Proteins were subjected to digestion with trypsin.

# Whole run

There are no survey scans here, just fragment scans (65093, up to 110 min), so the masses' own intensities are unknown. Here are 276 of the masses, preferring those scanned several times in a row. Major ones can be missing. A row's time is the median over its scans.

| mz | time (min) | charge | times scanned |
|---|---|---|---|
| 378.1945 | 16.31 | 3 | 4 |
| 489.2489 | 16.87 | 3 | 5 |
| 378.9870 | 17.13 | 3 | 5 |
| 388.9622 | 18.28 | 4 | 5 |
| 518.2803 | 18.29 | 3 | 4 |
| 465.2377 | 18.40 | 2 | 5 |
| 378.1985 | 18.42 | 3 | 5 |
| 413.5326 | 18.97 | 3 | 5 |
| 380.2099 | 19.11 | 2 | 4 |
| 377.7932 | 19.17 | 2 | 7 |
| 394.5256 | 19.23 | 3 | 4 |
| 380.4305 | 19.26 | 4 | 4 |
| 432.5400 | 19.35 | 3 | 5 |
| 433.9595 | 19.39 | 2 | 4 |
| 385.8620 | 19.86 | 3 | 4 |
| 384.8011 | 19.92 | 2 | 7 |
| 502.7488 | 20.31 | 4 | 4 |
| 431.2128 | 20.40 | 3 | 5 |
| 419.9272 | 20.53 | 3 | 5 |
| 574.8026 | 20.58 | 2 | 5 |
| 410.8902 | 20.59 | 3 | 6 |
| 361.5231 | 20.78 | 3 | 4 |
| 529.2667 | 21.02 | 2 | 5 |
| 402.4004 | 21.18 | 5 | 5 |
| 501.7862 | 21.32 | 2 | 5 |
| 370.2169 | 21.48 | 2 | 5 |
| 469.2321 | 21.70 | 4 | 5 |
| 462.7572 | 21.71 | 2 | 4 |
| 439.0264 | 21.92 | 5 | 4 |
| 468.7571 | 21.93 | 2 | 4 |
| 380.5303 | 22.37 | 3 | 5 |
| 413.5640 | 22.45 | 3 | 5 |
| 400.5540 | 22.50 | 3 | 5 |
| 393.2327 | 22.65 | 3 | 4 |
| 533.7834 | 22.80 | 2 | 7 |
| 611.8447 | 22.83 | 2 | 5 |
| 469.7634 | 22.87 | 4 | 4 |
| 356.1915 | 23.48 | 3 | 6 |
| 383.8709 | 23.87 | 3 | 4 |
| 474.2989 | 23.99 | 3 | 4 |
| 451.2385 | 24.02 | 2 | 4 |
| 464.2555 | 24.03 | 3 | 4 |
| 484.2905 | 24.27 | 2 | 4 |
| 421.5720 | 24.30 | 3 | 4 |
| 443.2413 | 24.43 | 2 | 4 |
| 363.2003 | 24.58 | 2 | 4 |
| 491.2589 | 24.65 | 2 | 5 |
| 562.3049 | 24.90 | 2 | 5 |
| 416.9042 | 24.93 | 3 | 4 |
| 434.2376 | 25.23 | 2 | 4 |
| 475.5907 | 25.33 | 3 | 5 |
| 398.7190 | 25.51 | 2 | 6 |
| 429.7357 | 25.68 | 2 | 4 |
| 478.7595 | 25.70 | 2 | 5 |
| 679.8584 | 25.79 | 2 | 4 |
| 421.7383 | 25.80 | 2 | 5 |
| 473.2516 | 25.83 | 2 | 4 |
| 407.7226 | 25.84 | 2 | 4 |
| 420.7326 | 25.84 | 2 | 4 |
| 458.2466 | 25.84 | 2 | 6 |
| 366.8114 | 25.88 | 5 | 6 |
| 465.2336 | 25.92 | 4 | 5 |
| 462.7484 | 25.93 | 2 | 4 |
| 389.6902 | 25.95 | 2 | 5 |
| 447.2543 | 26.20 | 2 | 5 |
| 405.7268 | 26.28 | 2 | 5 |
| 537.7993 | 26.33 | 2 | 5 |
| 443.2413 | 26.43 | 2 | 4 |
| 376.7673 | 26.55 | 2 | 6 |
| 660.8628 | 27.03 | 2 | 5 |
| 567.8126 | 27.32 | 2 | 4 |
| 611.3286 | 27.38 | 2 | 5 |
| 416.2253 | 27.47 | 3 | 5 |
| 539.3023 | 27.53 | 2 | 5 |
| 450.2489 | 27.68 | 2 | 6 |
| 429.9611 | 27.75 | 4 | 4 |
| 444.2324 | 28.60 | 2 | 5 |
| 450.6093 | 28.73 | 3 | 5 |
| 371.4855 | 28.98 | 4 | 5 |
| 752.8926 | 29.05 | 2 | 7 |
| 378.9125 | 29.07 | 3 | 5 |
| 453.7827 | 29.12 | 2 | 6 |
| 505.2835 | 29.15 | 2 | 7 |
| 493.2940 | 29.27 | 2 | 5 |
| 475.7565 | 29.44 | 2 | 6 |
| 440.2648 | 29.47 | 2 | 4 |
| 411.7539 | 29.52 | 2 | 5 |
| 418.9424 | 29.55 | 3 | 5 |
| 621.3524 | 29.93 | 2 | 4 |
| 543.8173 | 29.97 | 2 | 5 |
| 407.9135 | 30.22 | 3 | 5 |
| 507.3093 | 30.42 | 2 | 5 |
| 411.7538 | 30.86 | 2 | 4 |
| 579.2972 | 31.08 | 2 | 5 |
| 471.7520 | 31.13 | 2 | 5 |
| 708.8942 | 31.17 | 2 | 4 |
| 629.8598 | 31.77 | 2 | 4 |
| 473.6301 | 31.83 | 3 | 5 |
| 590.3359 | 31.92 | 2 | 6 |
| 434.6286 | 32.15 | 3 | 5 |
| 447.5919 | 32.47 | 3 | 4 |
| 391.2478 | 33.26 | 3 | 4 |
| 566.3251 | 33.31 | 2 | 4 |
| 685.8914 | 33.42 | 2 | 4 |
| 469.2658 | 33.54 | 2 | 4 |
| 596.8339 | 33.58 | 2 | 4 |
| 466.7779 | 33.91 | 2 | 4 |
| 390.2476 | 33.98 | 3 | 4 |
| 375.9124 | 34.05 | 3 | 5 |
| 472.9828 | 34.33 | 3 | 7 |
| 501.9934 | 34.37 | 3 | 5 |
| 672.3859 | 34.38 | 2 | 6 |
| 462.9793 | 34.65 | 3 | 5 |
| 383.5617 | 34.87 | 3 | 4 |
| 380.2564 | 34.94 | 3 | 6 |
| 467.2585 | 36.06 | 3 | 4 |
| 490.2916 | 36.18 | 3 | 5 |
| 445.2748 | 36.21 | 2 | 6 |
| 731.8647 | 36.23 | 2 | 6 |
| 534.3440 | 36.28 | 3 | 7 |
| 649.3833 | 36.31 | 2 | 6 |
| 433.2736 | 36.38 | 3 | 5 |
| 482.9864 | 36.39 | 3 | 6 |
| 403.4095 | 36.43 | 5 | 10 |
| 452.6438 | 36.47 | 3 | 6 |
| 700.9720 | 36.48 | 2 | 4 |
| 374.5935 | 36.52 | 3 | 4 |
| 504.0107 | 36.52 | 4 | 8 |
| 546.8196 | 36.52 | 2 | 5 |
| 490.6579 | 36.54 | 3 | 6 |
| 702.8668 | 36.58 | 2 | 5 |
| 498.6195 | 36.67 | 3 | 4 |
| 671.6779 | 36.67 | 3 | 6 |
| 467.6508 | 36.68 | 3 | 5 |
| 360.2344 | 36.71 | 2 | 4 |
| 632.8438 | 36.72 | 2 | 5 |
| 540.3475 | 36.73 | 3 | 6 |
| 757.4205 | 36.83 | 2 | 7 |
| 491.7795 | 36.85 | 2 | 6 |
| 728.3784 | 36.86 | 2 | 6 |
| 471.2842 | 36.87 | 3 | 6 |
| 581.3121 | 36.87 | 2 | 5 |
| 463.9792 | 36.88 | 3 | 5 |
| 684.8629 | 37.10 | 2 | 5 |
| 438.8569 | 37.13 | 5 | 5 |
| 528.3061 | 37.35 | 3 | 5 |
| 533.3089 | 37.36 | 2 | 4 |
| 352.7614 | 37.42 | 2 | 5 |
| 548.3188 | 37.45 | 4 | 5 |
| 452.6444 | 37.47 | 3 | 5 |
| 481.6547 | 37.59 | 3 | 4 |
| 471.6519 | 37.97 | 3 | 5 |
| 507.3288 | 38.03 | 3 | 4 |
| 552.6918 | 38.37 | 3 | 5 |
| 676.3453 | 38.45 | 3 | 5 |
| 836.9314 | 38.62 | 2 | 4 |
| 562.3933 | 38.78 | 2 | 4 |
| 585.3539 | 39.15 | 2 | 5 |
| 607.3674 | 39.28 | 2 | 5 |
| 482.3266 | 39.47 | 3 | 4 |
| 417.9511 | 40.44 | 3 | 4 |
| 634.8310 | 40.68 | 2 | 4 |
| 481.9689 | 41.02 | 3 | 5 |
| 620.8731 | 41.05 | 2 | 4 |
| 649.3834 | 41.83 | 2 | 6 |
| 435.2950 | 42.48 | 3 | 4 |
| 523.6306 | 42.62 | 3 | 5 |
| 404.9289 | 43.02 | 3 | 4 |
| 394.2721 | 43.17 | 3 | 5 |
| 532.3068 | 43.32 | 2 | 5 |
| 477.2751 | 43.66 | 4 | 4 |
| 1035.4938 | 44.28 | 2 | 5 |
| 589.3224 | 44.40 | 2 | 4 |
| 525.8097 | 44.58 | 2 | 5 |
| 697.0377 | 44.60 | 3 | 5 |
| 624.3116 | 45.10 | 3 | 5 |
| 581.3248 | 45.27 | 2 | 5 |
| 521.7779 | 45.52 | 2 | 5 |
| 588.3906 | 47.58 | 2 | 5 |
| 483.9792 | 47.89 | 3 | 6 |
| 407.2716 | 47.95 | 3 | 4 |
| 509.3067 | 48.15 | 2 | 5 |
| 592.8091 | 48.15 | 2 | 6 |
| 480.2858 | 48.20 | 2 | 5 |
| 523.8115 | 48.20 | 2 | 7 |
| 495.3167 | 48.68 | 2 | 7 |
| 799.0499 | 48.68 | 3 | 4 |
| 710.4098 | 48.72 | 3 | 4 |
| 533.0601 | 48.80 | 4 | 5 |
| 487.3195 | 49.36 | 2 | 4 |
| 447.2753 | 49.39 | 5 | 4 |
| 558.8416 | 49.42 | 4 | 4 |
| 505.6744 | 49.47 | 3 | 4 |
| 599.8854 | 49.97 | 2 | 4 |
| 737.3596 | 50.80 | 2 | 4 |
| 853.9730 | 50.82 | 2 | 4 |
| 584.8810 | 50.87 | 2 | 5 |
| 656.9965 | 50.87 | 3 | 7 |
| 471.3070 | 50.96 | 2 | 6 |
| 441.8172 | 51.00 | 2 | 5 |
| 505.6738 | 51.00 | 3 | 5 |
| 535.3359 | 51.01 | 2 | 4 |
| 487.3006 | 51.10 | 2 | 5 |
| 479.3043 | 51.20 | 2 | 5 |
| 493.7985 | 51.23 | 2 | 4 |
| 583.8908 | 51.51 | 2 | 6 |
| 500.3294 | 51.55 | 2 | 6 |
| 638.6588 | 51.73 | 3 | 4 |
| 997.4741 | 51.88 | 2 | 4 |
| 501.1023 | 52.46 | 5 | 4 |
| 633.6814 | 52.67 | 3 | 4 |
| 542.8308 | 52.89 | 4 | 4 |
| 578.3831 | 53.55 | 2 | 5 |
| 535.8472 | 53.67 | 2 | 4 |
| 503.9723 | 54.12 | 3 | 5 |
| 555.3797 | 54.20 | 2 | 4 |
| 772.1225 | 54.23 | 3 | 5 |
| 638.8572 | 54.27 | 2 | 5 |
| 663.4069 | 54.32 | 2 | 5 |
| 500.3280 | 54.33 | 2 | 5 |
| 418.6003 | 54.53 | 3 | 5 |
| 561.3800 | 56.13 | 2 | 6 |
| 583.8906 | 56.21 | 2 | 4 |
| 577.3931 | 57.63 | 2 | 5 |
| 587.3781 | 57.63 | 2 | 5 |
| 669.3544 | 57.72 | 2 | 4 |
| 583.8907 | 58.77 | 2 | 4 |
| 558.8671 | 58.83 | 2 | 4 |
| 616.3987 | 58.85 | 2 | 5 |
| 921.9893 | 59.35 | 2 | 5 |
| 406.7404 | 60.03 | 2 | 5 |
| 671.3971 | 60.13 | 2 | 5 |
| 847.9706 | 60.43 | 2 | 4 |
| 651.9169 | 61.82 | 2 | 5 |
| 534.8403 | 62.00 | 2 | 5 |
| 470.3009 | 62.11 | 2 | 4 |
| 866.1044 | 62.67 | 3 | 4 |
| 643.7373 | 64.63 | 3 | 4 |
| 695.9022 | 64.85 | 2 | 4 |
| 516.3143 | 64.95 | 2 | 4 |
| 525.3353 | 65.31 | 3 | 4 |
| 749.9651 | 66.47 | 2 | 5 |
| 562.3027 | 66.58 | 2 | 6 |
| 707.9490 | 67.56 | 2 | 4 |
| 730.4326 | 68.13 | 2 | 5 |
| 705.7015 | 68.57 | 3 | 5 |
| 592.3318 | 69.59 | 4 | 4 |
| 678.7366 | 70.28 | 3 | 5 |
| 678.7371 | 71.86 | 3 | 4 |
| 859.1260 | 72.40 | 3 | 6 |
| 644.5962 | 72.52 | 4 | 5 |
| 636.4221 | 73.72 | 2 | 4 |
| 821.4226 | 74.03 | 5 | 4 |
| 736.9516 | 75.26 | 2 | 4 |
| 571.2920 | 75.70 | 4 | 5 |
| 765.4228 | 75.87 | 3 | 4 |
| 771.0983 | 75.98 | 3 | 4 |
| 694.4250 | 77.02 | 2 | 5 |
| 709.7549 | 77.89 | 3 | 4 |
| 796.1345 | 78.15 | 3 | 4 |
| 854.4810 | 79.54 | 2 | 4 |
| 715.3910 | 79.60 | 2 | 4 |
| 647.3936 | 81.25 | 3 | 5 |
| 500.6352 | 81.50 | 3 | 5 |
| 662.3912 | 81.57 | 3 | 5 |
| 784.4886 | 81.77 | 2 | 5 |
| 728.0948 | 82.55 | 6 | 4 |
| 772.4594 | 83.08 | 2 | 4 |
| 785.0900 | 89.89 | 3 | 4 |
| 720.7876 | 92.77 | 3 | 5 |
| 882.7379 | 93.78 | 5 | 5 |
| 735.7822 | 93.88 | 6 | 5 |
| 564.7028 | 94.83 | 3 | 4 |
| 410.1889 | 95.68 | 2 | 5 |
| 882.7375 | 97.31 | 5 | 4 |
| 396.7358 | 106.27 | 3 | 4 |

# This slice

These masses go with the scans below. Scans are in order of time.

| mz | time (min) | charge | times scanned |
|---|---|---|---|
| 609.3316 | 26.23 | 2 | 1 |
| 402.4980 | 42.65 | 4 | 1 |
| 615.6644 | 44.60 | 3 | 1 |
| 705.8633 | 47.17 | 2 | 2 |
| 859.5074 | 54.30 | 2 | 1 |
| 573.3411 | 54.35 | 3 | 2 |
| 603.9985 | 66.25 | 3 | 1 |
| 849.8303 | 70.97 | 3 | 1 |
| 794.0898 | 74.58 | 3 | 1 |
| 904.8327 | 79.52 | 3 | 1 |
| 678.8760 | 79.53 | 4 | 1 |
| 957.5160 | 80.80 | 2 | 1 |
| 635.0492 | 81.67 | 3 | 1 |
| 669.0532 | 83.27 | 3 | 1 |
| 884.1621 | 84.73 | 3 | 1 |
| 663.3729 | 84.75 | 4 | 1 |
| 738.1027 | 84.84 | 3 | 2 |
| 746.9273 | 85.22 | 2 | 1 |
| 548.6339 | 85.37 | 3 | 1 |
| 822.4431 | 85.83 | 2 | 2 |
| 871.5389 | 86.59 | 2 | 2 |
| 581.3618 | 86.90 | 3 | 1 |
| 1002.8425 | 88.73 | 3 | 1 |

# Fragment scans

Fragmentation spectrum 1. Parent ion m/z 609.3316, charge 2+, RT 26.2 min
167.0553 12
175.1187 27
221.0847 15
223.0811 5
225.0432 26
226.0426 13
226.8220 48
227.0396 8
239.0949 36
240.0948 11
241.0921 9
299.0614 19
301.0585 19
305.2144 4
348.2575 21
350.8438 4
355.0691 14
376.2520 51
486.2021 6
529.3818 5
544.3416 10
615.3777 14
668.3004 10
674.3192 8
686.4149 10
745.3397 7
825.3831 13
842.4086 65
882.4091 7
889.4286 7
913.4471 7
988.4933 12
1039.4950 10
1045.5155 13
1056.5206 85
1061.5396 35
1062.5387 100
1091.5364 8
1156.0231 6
Best candidate: [TMTpro]-APAAANQDR (prob. 75%); or something unlisted (prob. 25%)
Ion assignments:
ion	m/z
y1	175.1187
whole tag	305.2144
a1	348.2575
b1	376.2520
b3	544.3416
b4	615.3777
y6	674.3192
b5	686.4149
y8-NH3	825.3831
y8	842.4086

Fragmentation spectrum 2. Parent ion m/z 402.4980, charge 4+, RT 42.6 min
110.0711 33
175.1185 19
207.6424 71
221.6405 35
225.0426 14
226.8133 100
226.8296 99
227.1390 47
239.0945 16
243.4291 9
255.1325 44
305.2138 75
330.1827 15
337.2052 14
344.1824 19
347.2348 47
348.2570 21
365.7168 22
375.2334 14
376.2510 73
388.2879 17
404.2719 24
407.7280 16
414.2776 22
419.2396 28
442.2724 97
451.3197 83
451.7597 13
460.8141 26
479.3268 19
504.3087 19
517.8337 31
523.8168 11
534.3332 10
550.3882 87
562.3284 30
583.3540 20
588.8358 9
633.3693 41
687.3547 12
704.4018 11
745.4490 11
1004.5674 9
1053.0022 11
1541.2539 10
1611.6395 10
Best candidate: [TMTpro]-HMNIK[TMTpro]VTR (prob. 99%)
Ion assignments:
ion	m/z
H immonium	110.0711
y1	175.1185
b1++	221.6405
whole tag	305.2138
b3++	344.1824
y3	375.2334
y4++	404.2719
a1	414.2776
b1	442.2724
y5++	460.8141
y6++	517.8337
y7++	583.3540
b3	687.3547

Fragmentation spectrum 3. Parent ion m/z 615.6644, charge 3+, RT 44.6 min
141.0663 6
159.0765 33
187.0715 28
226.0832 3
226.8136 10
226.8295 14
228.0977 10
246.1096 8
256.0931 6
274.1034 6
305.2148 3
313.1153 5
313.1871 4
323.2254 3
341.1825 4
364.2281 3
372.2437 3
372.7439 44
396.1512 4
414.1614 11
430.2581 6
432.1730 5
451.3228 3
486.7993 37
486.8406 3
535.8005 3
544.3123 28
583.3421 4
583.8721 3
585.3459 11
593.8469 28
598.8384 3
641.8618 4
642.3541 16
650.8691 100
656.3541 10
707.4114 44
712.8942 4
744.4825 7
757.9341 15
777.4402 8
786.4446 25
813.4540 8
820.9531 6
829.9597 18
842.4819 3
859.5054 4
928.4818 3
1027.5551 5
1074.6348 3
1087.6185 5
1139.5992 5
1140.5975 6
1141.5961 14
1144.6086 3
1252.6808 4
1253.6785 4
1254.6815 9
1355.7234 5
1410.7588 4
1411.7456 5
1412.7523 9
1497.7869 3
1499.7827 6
Best candidate: DASGTINVDIDHK[TMTpro]R (prob. 99%)
Ion assignments:
ion	m/z
a2	159.0765
b2	187.0715
a3	246.1096
b3-H2O	256.0931
b3	274.1034
whole tag	305.2148
b4-H2O	313.1153
y3-NH3++	364.2281
y3++	372.7439
b5-H2O	414.1614
y4++	430.2581
b5	432.1730
y5++	486.7993
y6-NH3++	535.8005
y6++	544.3123
y7++	593.8469
y8-H2O++	641.8618
y8-NH3++	642.3541
y8++	650.8691
y9++	707.4114
y3	744.4825
y10++	757.9341
y11-H2O++	777.4402
y11++	786.4446
y12-H2O++	820.9531
y12++	829.9597
y4-NH3	842.4819
y4	859.5054
y6	1087.6185

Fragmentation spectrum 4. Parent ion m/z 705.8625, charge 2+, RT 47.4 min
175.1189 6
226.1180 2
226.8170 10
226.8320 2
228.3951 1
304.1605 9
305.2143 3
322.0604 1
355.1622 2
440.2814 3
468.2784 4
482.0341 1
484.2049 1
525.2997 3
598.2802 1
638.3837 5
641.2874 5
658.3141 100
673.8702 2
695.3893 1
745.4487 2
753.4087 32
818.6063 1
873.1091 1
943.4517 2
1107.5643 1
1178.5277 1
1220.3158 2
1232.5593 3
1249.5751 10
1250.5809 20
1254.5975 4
Best candidate: [TMTpro]-YGLDPQEER (prob. 99%)
Ion assignments:
ion	m/z
y1	175.1189
internal PQ	226.1180
y2	304.1605
whole tag	305.2143
internal PQE	355.1622
a1	440.2814
b1	468.2784
internal PQEE	484.2049
b2	525.2997
b3	638.3837
y5-NH3	641.2874
y5	658.3141
b4	753.4087
y8	943.4517
b7	1107.5643

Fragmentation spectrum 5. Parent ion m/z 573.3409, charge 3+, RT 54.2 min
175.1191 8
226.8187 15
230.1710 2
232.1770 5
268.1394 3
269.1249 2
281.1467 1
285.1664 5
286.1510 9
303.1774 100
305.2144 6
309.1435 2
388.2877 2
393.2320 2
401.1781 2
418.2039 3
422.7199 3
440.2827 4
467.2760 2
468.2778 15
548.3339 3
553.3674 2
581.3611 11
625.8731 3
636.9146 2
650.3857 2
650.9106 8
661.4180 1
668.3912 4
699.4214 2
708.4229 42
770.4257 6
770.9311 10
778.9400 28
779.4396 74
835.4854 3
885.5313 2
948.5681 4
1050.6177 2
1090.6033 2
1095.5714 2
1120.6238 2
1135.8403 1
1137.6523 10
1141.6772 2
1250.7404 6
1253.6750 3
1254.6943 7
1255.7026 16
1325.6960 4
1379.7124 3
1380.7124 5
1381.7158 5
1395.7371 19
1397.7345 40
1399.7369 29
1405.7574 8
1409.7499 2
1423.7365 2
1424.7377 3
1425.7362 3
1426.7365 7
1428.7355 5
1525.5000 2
Best candidate: [TMTpro]-YISSLK[TMTpro]DQR (prob. 99%)
Ion assignments:
ion	m/z
y1	175.1191
y2-H2O	285.1664
y2-NH3	286.1510
y2	303.1774
whole tag	305.2144
y3-NH3	401.1781
y3	418.2039
a1	440.2827
b1	468.2778
a2	553.3674
b2	581.3611
y8++	625.8731
b3-H2O	650.3857
b6++	650.9106
internal LK[TMTpro]D	661.4180
b3	668.3912
b7-H2O++	699.4214
b7++	708.4229
y6	1050.6177
y7-NH3	1120.6238
y7	1137.6523
y8	1250.7404

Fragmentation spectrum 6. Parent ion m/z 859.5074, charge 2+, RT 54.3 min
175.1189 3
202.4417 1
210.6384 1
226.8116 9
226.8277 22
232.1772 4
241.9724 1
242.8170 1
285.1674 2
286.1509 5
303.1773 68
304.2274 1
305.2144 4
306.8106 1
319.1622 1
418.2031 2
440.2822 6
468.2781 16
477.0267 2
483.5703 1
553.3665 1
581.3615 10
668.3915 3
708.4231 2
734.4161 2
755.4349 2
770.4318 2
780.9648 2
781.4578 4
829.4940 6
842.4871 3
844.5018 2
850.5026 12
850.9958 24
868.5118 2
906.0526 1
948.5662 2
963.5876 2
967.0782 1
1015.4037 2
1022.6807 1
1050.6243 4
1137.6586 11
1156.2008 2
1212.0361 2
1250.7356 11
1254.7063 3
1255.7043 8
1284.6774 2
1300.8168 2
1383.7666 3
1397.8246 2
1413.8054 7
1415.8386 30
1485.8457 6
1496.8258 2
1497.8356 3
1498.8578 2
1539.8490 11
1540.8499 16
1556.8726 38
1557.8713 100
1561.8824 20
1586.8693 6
Same neutral mass as scan 5, at another charge and at about the same time. Shared peaks include that scan's b3, b7++, y1, y2, y3, y6, y7 and y8.
Best candidate: [TMTpro]-YISSLK[TMTpro]DQR (prob. 99%)
Ion assignments:
ion	m/z
y1	175.1189
y2-H2O	285.1674
y2-NH3	286.1509
y2	303.1773
whole tag	305.2144
y3	418.2031
a1	440.2822
b1	468.2781
a2	553.3665
b2	581.3615
b3	668.3915
b7++	708.4231
b4	755.4349
y4	850.5026
p-NH3++	850.9958
b5	868.5118
y5	963.5876
y6	1050.6243
y7	1137.6586
y8	1250.7356
b6	1300.8168
b7-H2O	1397.8246
b7	1415.8386

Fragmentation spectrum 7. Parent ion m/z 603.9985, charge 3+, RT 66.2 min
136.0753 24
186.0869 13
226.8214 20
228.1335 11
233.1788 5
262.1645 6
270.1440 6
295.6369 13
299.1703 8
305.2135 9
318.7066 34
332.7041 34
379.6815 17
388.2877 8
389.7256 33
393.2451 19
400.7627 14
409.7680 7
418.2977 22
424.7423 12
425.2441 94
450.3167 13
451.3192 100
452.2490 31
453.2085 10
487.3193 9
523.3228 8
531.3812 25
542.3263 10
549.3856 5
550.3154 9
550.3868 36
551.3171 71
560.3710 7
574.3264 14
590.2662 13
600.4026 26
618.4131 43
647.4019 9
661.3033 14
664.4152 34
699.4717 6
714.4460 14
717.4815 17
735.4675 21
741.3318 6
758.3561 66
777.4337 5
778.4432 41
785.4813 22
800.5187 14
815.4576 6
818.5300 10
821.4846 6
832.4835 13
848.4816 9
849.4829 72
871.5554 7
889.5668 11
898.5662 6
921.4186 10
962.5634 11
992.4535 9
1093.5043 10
Best candidate: [TMTpro]-ILSVTAYPAHYDR (prob. 99%)
Ion assignments:
ion	m/z
Y immonium	136.0753
y4++	295.6369
whole tag	305.2135
y6++	379.6815
b1	418.2977
y3	453.2085
b2	531.3812
y4	590.2662
b3-H2O	600.4026
b3	618.4131
y5	661.3033
b4-H2O	699.4717
b4	717.4815
y6-NH3	741.3318
y6	758.3561
b5-H2O	800.5187
b5	818.5300
b6-H2O	871.5554
b6	889.5668
y7	921.4186
y8	992.4535
y9	1093.5043
Apparently also in the isolation window: [TMTpro]-M[Oxidation]VINALNANVK[TMTpro] [z=3] - y1 451.3192, y2 550.3868, b2 551.3171, y4 735.4675, b4 778.4432, b5 849.4829, b6 962.5634

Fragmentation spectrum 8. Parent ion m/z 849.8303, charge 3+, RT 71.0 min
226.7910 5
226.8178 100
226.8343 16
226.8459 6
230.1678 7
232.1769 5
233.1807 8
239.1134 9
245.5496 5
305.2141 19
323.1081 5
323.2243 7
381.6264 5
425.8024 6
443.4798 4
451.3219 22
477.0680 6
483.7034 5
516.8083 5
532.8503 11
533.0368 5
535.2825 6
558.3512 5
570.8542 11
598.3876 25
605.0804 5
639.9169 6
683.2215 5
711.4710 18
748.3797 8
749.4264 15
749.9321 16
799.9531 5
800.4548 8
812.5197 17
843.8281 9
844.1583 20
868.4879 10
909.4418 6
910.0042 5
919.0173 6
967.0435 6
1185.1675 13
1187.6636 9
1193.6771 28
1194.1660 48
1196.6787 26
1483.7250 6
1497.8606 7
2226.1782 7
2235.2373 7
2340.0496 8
Best candidate: [TMTpro]-FK[TMTpro]QQLEDTHTLFK[TMTpro] (prob. 99%)
Ion assignments:
ion	m/z
whole tag	305.2141
y1	451.3219
y6-H2O++	516.8083
b4++	570.8542
y2	598.3876
y3	711.4710
b7++	749.4264
b7++ M+1	749.9321
b8++	799.9531
b8++ M+1	800.4548
y4	812.5197
p-H2O+++	843.8281
p-NH3+++	844.1583
b9++	868.4879
b10-H2O++	910.0042
b10++	919.0173
b11-NH3++	967.0435
b7	1497.8606

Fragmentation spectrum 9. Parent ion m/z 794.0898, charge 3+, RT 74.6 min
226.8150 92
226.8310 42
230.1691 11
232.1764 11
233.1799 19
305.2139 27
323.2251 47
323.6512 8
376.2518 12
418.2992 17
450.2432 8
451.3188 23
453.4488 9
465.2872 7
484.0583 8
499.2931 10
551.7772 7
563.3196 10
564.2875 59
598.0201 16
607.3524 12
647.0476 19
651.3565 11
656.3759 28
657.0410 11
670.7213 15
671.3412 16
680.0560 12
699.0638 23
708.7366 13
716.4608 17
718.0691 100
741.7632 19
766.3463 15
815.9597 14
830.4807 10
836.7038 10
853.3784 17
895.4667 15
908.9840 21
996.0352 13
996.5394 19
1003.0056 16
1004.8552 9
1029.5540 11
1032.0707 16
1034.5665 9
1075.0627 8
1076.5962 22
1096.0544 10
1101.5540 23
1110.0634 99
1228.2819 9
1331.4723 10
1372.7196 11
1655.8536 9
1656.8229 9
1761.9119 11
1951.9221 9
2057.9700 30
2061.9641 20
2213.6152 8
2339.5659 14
Best candidate: [TMTpro]-AGWFELSK[TMTpro]SSDNQFR (prob. 90%)
Ion assignments:
ion	m/z
whole tag	305.2139
b1	376.2518
y3	450.2432
y4	564.2875
y6	766.3463
y7	853.3784
b5	895.4667
b11++	908.9840
y14++	1003.0056
y9	1372.7196
y12	1761.9119

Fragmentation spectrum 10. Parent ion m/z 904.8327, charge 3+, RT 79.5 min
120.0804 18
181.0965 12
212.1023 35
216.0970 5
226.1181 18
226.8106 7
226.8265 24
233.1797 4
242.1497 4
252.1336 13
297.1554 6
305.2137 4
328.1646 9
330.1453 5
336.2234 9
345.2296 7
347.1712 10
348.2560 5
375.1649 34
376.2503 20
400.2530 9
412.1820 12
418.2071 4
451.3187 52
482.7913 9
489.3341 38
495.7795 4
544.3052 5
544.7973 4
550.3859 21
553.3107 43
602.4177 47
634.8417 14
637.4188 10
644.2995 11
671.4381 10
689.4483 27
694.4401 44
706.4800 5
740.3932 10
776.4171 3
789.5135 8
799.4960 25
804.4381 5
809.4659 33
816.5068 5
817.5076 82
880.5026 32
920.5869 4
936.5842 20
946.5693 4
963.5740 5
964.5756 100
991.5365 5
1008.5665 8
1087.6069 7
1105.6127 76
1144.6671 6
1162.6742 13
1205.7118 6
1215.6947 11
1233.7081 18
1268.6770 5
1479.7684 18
Best candidate: [TMTpro]-ALLSQFPTAPNYPQADGSVK[TMTpro] (prob. 99%)
Ion assignments:
ion	m/z
F immonium	120.0804
internal PN	212.1023
internal SQ	216.0970
internal PQ	226.1181
internal PQA	297.1554
whole tag	305.2137
a1	348.2560
internal PNY	375.1649
b1	376.2503
internal PQAD	412.1820
y1	451.3187
b2	489.3341
y7-H2O++	495.7795
y8-H2O++	544.3052
y8-NH3++	544.7973
y2	550.3859
y8++	553.3107
b3	602.4177
y9++	634.8417
y3	637.4188
internal PTAPNY	644.2995
b4-H2O	671.4381
b4	689.4483
y4	694.4401
y11++	740.3932
a5	789.5135
b5-H2O	799.4960
y5	809.4659
b5	817.5076
y6	880.5026
a6	936.5842
b6-H2O	946.5693
b6	964.5756
y7-NH3	991.5365
y7	1008.5665
y8-H2O	1087.6069
y8	1105.6127
b8-H2O	1144.6671
b8	1162.6742
a9	1205.7118
b9-H2O	1215.6947
b9	1233.7081
y9	1268.6770
y11	1479.7684

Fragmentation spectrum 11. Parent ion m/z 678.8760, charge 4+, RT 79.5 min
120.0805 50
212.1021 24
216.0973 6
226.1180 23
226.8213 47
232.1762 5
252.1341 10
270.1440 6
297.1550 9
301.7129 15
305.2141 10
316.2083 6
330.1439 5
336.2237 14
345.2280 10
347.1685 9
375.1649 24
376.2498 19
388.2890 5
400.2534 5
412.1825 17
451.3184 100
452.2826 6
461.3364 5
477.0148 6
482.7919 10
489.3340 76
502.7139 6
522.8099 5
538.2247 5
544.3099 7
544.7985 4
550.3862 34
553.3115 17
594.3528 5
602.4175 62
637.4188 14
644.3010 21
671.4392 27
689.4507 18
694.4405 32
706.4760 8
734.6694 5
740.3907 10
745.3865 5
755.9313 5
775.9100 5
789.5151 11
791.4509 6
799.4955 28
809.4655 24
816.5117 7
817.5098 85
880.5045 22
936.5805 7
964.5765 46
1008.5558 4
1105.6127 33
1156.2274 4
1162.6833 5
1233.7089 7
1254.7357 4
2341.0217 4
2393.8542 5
The same neutral mass as scan 10, at another charge and at about the same time. The peaks in common include that scan's y3, y4, y5, y6, y7, y8, y8++ and y11++.
Best candidate: [TMTpro]-ALLSQFPTAPNYPQADGSVK[TMTpro] (prob. 99%)
Ion assignments:
ion	m/z
F immonium	120.0805
internal PN	212.1021
internal SQ	216.0973
internal PQ	226.1180
internal PTA-H2O	252.1341
internal PTA	270.1440
internal PQA	297.1550
whole tag	305.2141
internal PNY	375.1649
b1	376.2498
internal PQAD	412.1825
y1	451.3184
a2	461.3364
b2	489.3340
y8-H2O++	544.3099
y8-NH3++	544.7985
y2	550.3862
y8++	553.3115
b3	602.4175
y3	637.4188
internal PTAPNY	644.3010
b4-H2O	671.4392
b4	689.4507
y4	694.4405
y11++	740.3907
y12++	775.9100
a5	789.5151
y5-H2O	791.4509
b5-H2O	799.4955
y5	809.4655
b5	817.5098
y6	880.5045
a6	936.5805
b6	964.5765
y7	1008.5558
y8	1105.6127
b8	1162.6833
b9	1233.7089

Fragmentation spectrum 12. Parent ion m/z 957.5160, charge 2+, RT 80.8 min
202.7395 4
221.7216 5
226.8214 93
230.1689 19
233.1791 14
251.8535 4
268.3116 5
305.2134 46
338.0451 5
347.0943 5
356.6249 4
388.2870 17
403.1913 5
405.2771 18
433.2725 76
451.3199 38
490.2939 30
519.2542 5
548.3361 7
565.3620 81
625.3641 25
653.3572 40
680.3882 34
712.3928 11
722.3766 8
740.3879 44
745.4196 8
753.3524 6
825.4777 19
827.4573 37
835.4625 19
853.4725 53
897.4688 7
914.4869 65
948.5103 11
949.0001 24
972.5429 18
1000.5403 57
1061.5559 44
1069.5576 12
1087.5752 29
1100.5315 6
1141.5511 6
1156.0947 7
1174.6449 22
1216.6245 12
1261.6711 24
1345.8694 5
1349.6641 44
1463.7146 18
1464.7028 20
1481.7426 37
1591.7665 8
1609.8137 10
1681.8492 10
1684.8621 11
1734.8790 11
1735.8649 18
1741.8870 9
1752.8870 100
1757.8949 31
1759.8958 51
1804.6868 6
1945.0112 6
Best candidate: [TMTpro]-QGYSLFSFDNK[TMTpro] (prob. 99%)
Ion assignments:
ion	m/z
whole tag	305.2134
a1	405.2771
b1	433.2725
y1	451.3199
b2	490.2939
y2-NH3	548.3361
y2	565.3620
a3	625.3641
b3	653.3572
y3	680.3882
a4	712.3928
b4-H2O	722.3766
b4	740.3879
a5	825.4777
y4	827.4573
b5-H2O	835.4625
b5	853.4725
y5-NH3	897.4688
y5	914.4869
p-H2O++	948.5103
p-NH3++	949.0001
a6	972.5429
b6	1000.5403
y6	1061.5559
b7-H2O	1069.5576
b7	1087.5752
y7	1174.6449
b8-H2O	1216.6245
y8	1261.6711
b9	1349.6641
b10	1463.7146

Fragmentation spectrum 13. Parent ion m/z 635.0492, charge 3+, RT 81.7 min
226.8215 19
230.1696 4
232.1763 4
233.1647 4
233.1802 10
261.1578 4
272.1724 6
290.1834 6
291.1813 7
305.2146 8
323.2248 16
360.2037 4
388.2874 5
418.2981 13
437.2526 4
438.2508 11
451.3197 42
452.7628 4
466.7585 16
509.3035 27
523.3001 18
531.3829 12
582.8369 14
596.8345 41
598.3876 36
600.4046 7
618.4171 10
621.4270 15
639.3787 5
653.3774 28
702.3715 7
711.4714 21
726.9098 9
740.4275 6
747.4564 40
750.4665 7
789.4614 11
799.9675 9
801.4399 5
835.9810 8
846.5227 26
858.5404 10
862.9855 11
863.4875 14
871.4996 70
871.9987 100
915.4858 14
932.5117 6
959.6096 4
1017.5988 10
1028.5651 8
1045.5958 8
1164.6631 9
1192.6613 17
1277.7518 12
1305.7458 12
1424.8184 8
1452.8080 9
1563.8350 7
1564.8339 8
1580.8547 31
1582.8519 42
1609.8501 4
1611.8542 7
Best candidate: [TMTpro]-EREVNLFLFK[TMTpro] (prob. 98%)
Ion assignments:
ion	m/z
y2-NH3++	291.1813
whole tag	305.2146
b3++	360.2037
y1	451.3197
b5++	466.7585
b6++	523.3001
b7++	596.8345
y2	598.3876
b8++	653.3774
b3-NH3	702.3715
y3	711.4714
b9++	726.9098
b4-NH3	801.4399
y4	858.5404
b5-NH3	915.4858
b5	932.5117
a6	1017.5988
b6-NH3	1028.5651
b6	1045.5958
a7	1164.6631
b7	1192.6613
a8	1277.7518
b8	1305.7458
a9	1424.8184
b9	1452.8080

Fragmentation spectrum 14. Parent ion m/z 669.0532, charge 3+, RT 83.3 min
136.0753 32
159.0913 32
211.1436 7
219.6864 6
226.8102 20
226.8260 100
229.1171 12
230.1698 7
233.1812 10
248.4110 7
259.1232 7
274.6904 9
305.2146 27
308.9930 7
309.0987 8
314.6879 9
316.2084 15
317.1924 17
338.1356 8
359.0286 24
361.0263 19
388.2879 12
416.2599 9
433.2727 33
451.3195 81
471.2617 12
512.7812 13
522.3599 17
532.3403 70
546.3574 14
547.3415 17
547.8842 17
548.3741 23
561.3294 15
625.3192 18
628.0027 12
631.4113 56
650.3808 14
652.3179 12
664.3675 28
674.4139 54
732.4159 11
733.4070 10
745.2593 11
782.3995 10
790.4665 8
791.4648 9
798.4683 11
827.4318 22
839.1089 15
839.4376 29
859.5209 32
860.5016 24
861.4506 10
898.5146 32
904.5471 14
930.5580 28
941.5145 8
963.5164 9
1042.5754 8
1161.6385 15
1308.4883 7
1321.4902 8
Best candidate: [TMTpro]-QVVIDAITQGM[Oxidation]LVAAR (prob. 99%)
Ion assignments:
ion	m/z
whole tag	305.2146
y3	317.1924
y4	416.2599
b1	433.2727
b2	532.3403
b3	631.4113
y7	733.4070
b5	859.5209
y8	861.4506
y9-CH4SO	898.5146
b6	930.5580

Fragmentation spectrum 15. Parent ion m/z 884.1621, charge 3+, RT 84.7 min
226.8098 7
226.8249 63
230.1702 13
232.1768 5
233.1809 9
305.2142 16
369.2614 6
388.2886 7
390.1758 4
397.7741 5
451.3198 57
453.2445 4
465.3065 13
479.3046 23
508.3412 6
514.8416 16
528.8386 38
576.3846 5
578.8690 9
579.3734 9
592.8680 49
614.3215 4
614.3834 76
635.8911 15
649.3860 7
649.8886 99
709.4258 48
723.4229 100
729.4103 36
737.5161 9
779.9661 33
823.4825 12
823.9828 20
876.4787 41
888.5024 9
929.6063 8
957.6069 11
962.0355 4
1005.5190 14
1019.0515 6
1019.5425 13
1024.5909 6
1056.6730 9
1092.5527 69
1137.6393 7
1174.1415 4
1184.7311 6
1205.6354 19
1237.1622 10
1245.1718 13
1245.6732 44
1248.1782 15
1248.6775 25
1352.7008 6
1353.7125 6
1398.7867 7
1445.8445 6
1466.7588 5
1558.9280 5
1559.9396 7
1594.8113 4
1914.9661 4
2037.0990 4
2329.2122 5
Best candidate: [TMTpro]-K[TMTpro]GYVQNFISEFDYK[TMTpro] (prob. 99%)
Ion assignments:
ion	m/z
whole tag	305.2142
b1++	369.2614
internal QNF	390.1758
b2++	397.7741
y1	451.3198
b3++	479.3046
b4++	528.8386
b5++	592.8680
y2	614.3834
b6++	649.8886
b7++	723.4229
y3	729.4103
b1	737.5161
b8++	779.9661
b9++	823.4825
b9++ M+1	823.9828
y4	876.4787
a3	929.6063
b3	957.6069
y5	1005.5190
b12++	1019.0515
b4	1056.6730
y6	1092.5527
b5	1184.7311
y7	1205.6354
y8	1352.7008
y8 M+1	1353.7125
b7	1445.8445
y9	1466.7588
b8	1558.9280
b8 M+1	1559.9396
y10	1594.8113
b12	2037.0990

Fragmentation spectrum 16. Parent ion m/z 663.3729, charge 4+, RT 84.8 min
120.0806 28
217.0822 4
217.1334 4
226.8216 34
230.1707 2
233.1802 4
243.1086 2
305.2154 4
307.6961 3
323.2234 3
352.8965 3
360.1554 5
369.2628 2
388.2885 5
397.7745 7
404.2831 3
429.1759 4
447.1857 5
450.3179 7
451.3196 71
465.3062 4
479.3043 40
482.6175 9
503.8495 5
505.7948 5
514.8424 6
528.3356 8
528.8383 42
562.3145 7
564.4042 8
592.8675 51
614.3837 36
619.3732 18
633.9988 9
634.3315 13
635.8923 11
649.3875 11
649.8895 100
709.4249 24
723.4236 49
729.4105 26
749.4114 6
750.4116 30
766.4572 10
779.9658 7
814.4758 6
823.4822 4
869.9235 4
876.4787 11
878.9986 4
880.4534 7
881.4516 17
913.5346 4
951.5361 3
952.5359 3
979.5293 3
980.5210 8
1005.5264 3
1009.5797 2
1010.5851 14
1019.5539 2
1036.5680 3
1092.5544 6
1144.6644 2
Same neutral mass as scan 15, at another charge and at about the same time. Recurring here: scan 15's b8++, b9++, y1, y2, y3, y4, y5 and y6.
Best candidate: [TMTpro]-K[TMTpro]GYVQNFISEFDYK[TMTpro] (prob. 99%)
Ion assignments:
ion	m/z
F immonium	120.0806
internal SE	217.0822
internal QN	243.1086
whole tag	305.2154
y2++	307.6961
b1++	369.2628
b2++	397.7745
y1	451.3196
b3++	479.3043
b4++	528.8383
b5++	592.8675
y2	614.3837
b6++	649.8895
b7++	723.4236
y3	729.4105
b8++	779.9658
b9-H2O++	814.4758
b9++	823.4822
y4	876.4787
b10-H2O++	878.9986
b11-H2O++	952.5359
y5	1005.5264
y6	1092.5544
Apparently also in the isolation window: [TMTpro]-ATAAMMVPFDSIK[TMTpro] [z=3] - y2 564.4042, b4 619.3732, b5 750.4116, b6 881.4516, y5 913.5346, b7 980.5210, y6 1010.5851

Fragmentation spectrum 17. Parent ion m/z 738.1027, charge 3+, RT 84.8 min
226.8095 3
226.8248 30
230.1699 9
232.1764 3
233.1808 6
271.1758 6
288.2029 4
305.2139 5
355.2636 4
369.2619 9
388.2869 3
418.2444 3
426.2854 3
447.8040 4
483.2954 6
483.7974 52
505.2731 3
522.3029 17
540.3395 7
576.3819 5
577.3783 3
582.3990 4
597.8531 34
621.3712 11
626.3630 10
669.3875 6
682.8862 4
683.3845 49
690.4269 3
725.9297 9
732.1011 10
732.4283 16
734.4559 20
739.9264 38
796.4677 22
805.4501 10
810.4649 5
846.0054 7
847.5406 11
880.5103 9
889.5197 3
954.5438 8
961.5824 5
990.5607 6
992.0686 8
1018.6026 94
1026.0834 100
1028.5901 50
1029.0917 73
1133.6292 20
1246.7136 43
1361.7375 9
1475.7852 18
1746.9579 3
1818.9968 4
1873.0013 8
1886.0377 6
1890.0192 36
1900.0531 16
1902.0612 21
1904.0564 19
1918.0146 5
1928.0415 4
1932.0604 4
Best candidate: [TMTpro]-K[TMTpro]NDLDGNILVSFIR (prob. 99%)
Ion assignments:
ion	m/z
y2-NH3	271.1758
y2	288.2029
whole tag	305.2139
b1++	369.2619
y3-NH3	418.2444
b2++	426.2854
b3++	483.7974
y4-NH3	505.2731
y4	522.3029
b4++	540.3395
b5++	597.8531
y5	621.3712
b6++	626.3630
b7++	683.3845
p-H2O+++	732.1011
p-NH3+++	732.4283
y6	734.4559
b8++	739.9264
b9++	796.4677
b10++	846.0054
y7	847.5406
b11-H2O++	880.5103
b11++	889.5197
b12-NH3++	954.5438
y8	961.5824
y9	1018.6026
y10	1133.6292
y11	1246.7136
y12	1361.7375
y13	1475.7852

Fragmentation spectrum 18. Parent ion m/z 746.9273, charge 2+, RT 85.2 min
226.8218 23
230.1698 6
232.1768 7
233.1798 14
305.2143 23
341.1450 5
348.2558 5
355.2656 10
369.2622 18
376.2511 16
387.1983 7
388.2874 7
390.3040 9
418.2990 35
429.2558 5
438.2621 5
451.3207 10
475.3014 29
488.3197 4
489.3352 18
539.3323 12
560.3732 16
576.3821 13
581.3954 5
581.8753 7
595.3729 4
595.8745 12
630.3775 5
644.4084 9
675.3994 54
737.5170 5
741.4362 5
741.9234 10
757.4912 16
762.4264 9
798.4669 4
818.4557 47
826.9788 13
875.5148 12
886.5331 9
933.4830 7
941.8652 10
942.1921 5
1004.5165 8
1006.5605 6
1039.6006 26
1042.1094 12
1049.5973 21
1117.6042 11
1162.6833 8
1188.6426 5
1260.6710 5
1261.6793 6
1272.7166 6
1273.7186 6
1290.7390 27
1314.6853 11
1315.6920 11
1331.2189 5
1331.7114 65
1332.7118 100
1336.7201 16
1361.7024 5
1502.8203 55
Best candidate: [TMTpro]-ALADSLMQLAR (prob. 99%)
Ion assignments:
ion	m/z
whole tag	305.2143
a1	348.2558
b1	376.2511
b2	489.3352
b3	560.3732
b4	675.3994
b5	762.4264
y7	818.4557
b6	875.5148
y8	933.4830
y9	1004.5165
b7	1006.5605
y10	1117.6042

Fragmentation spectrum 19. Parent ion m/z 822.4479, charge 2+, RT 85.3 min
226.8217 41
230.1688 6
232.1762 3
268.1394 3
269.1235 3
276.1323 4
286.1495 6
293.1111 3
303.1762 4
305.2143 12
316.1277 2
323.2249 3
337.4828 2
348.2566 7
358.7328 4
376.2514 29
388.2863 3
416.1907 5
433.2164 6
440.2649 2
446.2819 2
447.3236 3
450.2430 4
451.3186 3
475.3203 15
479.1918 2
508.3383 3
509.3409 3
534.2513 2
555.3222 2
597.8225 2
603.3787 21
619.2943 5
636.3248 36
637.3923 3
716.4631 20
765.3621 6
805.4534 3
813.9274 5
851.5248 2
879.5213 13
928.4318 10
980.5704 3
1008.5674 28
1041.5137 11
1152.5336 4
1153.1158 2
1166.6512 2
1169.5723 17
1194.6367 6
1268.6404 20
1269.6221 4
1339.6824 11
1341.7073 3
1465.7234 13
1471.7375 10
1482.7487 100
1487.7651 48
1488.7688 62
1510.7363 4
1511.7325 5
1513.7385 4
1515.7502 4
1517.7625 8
Best candidate: [TMTpro]-AVQLYEWFQR (prob. 99%)
Ion assignments:
ion	m/z
internal FQ	276.1323
y2-NH3	286.1495
internal YE	293.1111
y2	303.1762
whole tag	305.2143
internal EW	316.1277
a1	348.2566
b1	376.2514
y3-NH3	433.2164
a2	447.3236
y3	450.2430
b2	475.3203
internal YEW	479.1918
internal QLYE	534.2513
b3	603.3787
y4-NH3	619.2943
y4	636.3248
b4	716.4631
y5	765.3621
p-NH3++	813.9274
a5	851.5248
b5	879.5213
y6	928.4318
a6	980.5704
b6	1008.5674
y7	1041.5137
y8-NH3	1152.5336
a7	1166.6512
y8	1169.5723
b7	1194.6367
y9	1268.6404
b8	1341.7073

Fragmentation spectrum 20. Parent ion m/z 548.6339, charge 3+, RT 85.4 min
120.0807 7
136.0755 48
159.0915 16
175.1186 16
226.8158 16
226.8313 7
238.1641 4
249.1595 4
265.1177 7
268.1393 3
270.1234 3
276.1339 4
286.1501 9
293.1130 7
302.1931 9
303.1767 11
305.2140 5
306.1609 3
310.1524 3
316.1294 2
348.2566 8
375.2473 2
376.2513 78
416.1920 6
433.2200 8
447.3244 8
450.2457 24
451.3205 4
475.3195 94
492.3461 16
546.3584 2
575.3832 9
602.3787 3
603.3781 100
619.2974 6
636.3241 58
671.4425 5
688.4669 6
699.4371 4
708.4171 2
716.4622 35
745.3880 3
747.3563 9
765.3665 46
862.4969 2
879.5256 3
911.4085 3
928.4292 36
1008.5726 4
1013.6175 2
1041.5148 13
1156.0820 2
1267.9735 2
The same neutral mass as scan 19, at another charge and at about the same time. Recurring here: that scan's b5, b6, y2, y3, y4, y5, y6 and y7.
Best candidate: [TMTpro]-AVQLYEWFQR (prob. 99%)
Ion assignments:
ion	m/z
F immonium	120.0807
Y immonium	136.0755
W immonium	159.0915
y1	175.1186
internal YE-CO	265.1177
internal FQ	276.1339
y2-NH3	286.1501
internal YE	293.1130
y2	303.1767
whole tag	305.2140
y4-NH3++	310.1524
internal EW	316.1294
a1	348.2566
b1	376.2513
y3-NH3	433.2200
a2	447.3244
y3	450.2457
b2	475.3195
a3	575.3832
b3	603.3781
y4-NH3	619.2974
y4	636.3241
a4	688.4669
b4-NH3	699.4371
b4	716.4622
y5-H2O	747.3563
y5	765.3665
b5-NH3	862.4969
b5	879.5256
y6-NH3	911.4085
y6	928.4292
b6	1008.5726
y7	1041.5148

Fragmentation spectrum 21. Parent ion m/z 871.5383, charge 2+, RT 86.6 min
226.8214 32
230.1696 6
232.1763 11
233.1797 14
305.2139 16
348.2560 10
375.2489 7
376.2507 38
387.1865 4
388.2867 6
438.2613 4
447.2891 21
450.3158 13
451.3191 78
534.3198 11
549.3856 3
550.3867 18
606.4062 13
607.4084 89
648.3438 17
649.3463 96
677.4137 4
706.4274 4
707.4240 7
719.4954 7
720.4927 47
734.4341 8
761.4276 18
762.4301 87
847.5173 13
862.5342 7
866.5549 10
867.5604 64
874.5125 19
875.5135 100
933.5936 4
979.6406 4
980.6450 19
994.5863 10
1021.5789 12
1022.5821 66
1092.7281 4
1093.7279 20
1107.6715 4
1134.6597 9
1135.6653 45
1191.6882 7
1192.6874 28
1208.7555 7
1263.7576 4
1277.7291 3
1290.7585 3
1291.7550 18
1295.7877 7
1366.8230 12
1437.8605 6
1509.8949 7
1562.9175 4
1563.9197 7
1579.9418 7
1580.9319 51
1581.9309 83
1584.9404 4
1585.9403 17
Best candidate: [TMTpro]-AASDLIFLGVK[TMTpro] (prob. 99%)
Ion assignments:
ion	m/z
whole tag	305.2139
a1	348.2560
b1	376.2507
internal ASDL	387.1865
b2	447.2891
y1	451.3191
b3	534.3198
y2	550.3867
y3	607.4084
b4	649.3463
y4	720.4927
a5	734.4341
b5	762.4301
a6	847.5173
p-H2O++	862.5342
y5	867.5604
b6	875.5135
y6	980.6450
a7	994.5863
b7	1022.5821
y7	1093.7279
a8	1107.6715
b8	1135.6653
b9	1192.6874
y8	1208.7555
a10	1263.7576
b10	1291.7550
y9	1295.7877
y10	1366.8230

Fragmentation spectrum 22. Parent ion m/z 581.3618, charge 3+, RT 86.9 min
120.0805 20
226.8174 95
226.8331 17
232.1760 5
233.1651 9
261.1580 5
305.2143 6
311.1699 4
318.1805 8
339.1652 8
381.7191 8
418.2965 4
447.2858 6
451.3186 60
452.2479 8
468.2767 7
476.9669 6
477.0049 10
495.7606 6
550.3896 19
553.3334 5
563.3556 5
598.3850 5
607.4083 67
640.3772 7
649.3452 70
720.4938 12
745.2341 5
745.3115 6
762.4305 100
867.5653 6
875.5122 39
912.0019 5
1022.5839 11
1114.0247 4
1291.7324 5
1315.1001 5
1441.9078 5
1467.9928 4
Same neutral mass as scan 21, at another charge and at about the same time. Recurring here: that scan's b5, b6, b7, y1, y2, y3, y4 and y5.
Best candidate: [TMTpro]-AASDLIFLGVK[TMTpro] (prob. 99%)
Ion assignments:
ion	m/z
F immonium	120.0805
internal IF-CO	233.1651
internal IF	261.1580
whole tag	305.2143
internal FLG	318.1805
b2	447.2858
y1	451.3186
y2	550.3896
y3	607.4083
b4	649.3452
y4	720.4938
b5	762.4305
y5	867.5653
b6	875.5122
b7	1022.5839

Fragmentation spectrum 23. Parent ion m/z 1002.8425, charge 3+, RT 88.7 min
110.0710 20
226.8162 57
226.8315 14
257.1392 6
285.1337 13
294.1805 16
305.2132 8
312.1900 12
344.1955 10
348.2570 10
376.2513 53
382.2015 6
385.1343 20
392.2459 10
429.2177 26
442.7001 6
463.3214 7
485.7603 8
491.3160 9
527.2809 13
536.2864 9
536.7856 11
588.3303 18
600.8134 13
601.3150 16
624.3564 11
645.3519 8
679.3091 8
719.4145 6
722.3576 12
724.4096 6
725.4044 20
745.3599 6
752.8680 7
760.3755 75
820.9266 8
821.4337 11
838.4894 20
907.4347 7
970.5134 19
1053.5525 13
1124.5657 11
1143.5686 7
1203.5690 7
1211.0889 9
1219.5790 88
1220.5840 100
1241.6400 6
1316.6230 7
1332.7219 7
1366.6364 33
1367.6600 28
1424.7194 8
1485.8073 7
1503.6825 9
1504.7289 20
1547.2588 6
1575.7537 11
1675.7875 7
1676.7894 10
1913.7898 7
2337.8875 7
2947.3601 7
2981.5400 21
Best candidate: [TMTpro]-APN[Deamidated]GDPITFLTAHFPSQANPTYWR (prob. 90%)
Ion assignments:
ion	m/z
H immonium	110.0710
internal PIT-H2O	294.1805
whole tag	305.2132
internal PIT	312.1900
a1	348.2570
b1	376.2513
internal PN[Deamidated]GD	385.1343
b3	588.3303
b4	645.3519
y5	722.3576
b5	760.3755
b13++	820.9266
b13++ M+1	821.4337
y7	907.4347
b7	970.5134
b8-H2O	1053.5525
y10	1219.5790
y10 M+1	1220.5840
y11	1366.6364
b12-H2O	1485.8073
y12	1503.6825
y14	1675.7875
y14 M+1	1676.7894

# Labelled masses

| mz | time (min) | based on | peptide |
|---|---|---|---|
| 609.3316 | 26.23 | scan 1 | [TMTpro]-APAAANQDR (uncertain) |
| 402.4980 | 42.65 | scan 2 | [TMTpro]-HMNIK[TMTpro]VTR |
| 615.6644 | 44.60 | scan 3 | DASGTINVDIDHK[TMTpro]R |
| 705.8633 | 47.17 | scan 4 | [TMTpro]-YGLDPQEER |
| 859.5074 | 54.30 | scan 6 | [TMTpro]-YISSLK[TMTpro]DQR |
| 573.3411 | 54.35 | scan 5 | [TMTpro]-YISSLK[TMTpro]DQR |
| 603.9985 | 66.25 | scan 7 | [TMTpro]-ILSVTAYPAHYDR |
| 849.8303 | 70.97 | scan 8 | [TMTpro]-FK[TMTpro]QQLEDTHTLFK[TMTpro] |
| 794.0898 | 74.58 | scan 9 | [TMTpro]-AGWFELSK[TMTpro]SSDNQFR |
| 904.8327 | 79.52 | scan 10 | [TMTpro]-ALLSQFPTAPNYPQADGSVK[TMTpro] |
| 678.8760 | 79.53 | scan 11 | [TMTpro]-ALLSQFPTAPNYPQADGSVK[TMTpro] |
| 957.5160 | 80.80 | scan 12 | [TMTpro]-QGYSLFSFDNK[TMTpro] |
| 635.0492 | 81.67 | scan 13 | [TMTpro]-EREVNLFLFK[TMTpro] |
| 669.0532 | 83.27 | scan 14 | [TMTpro]-QVVIDAITQGM[Oxidation]LVAAR |
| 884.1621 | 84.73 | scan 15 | [TMTpro]-K[TMTpro]GYVQNFISEFDYK[TMTpro] |
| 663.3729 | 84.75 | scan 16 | [TMTpro]-K[TMTpro]GYVQNFISEFDYK[TMTpro] |
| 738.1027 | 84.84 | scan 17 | [TMTpro]-K[TMTpro]NDLDGNILVSFIR |
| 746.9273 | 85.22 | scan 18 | [TMTpro]-ALADSLMQLAR |
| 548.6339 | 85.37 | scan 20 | [TMTpro]-AVQLYEWFQR |
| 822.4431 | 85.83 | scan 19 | [TMTpro]-AVQLYEWFQR |
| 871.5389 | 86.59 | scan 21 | [TMTpro]-AASDLIFLGVK[TMTpro] |
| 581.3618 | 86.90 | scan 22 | [TMTpro]-AASDLIFLGVK[TMTpro] |
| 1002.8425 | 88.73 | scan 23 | [TMTpro]-APN[Deamidated]GDPITFLTAHFPSQANPTYWR |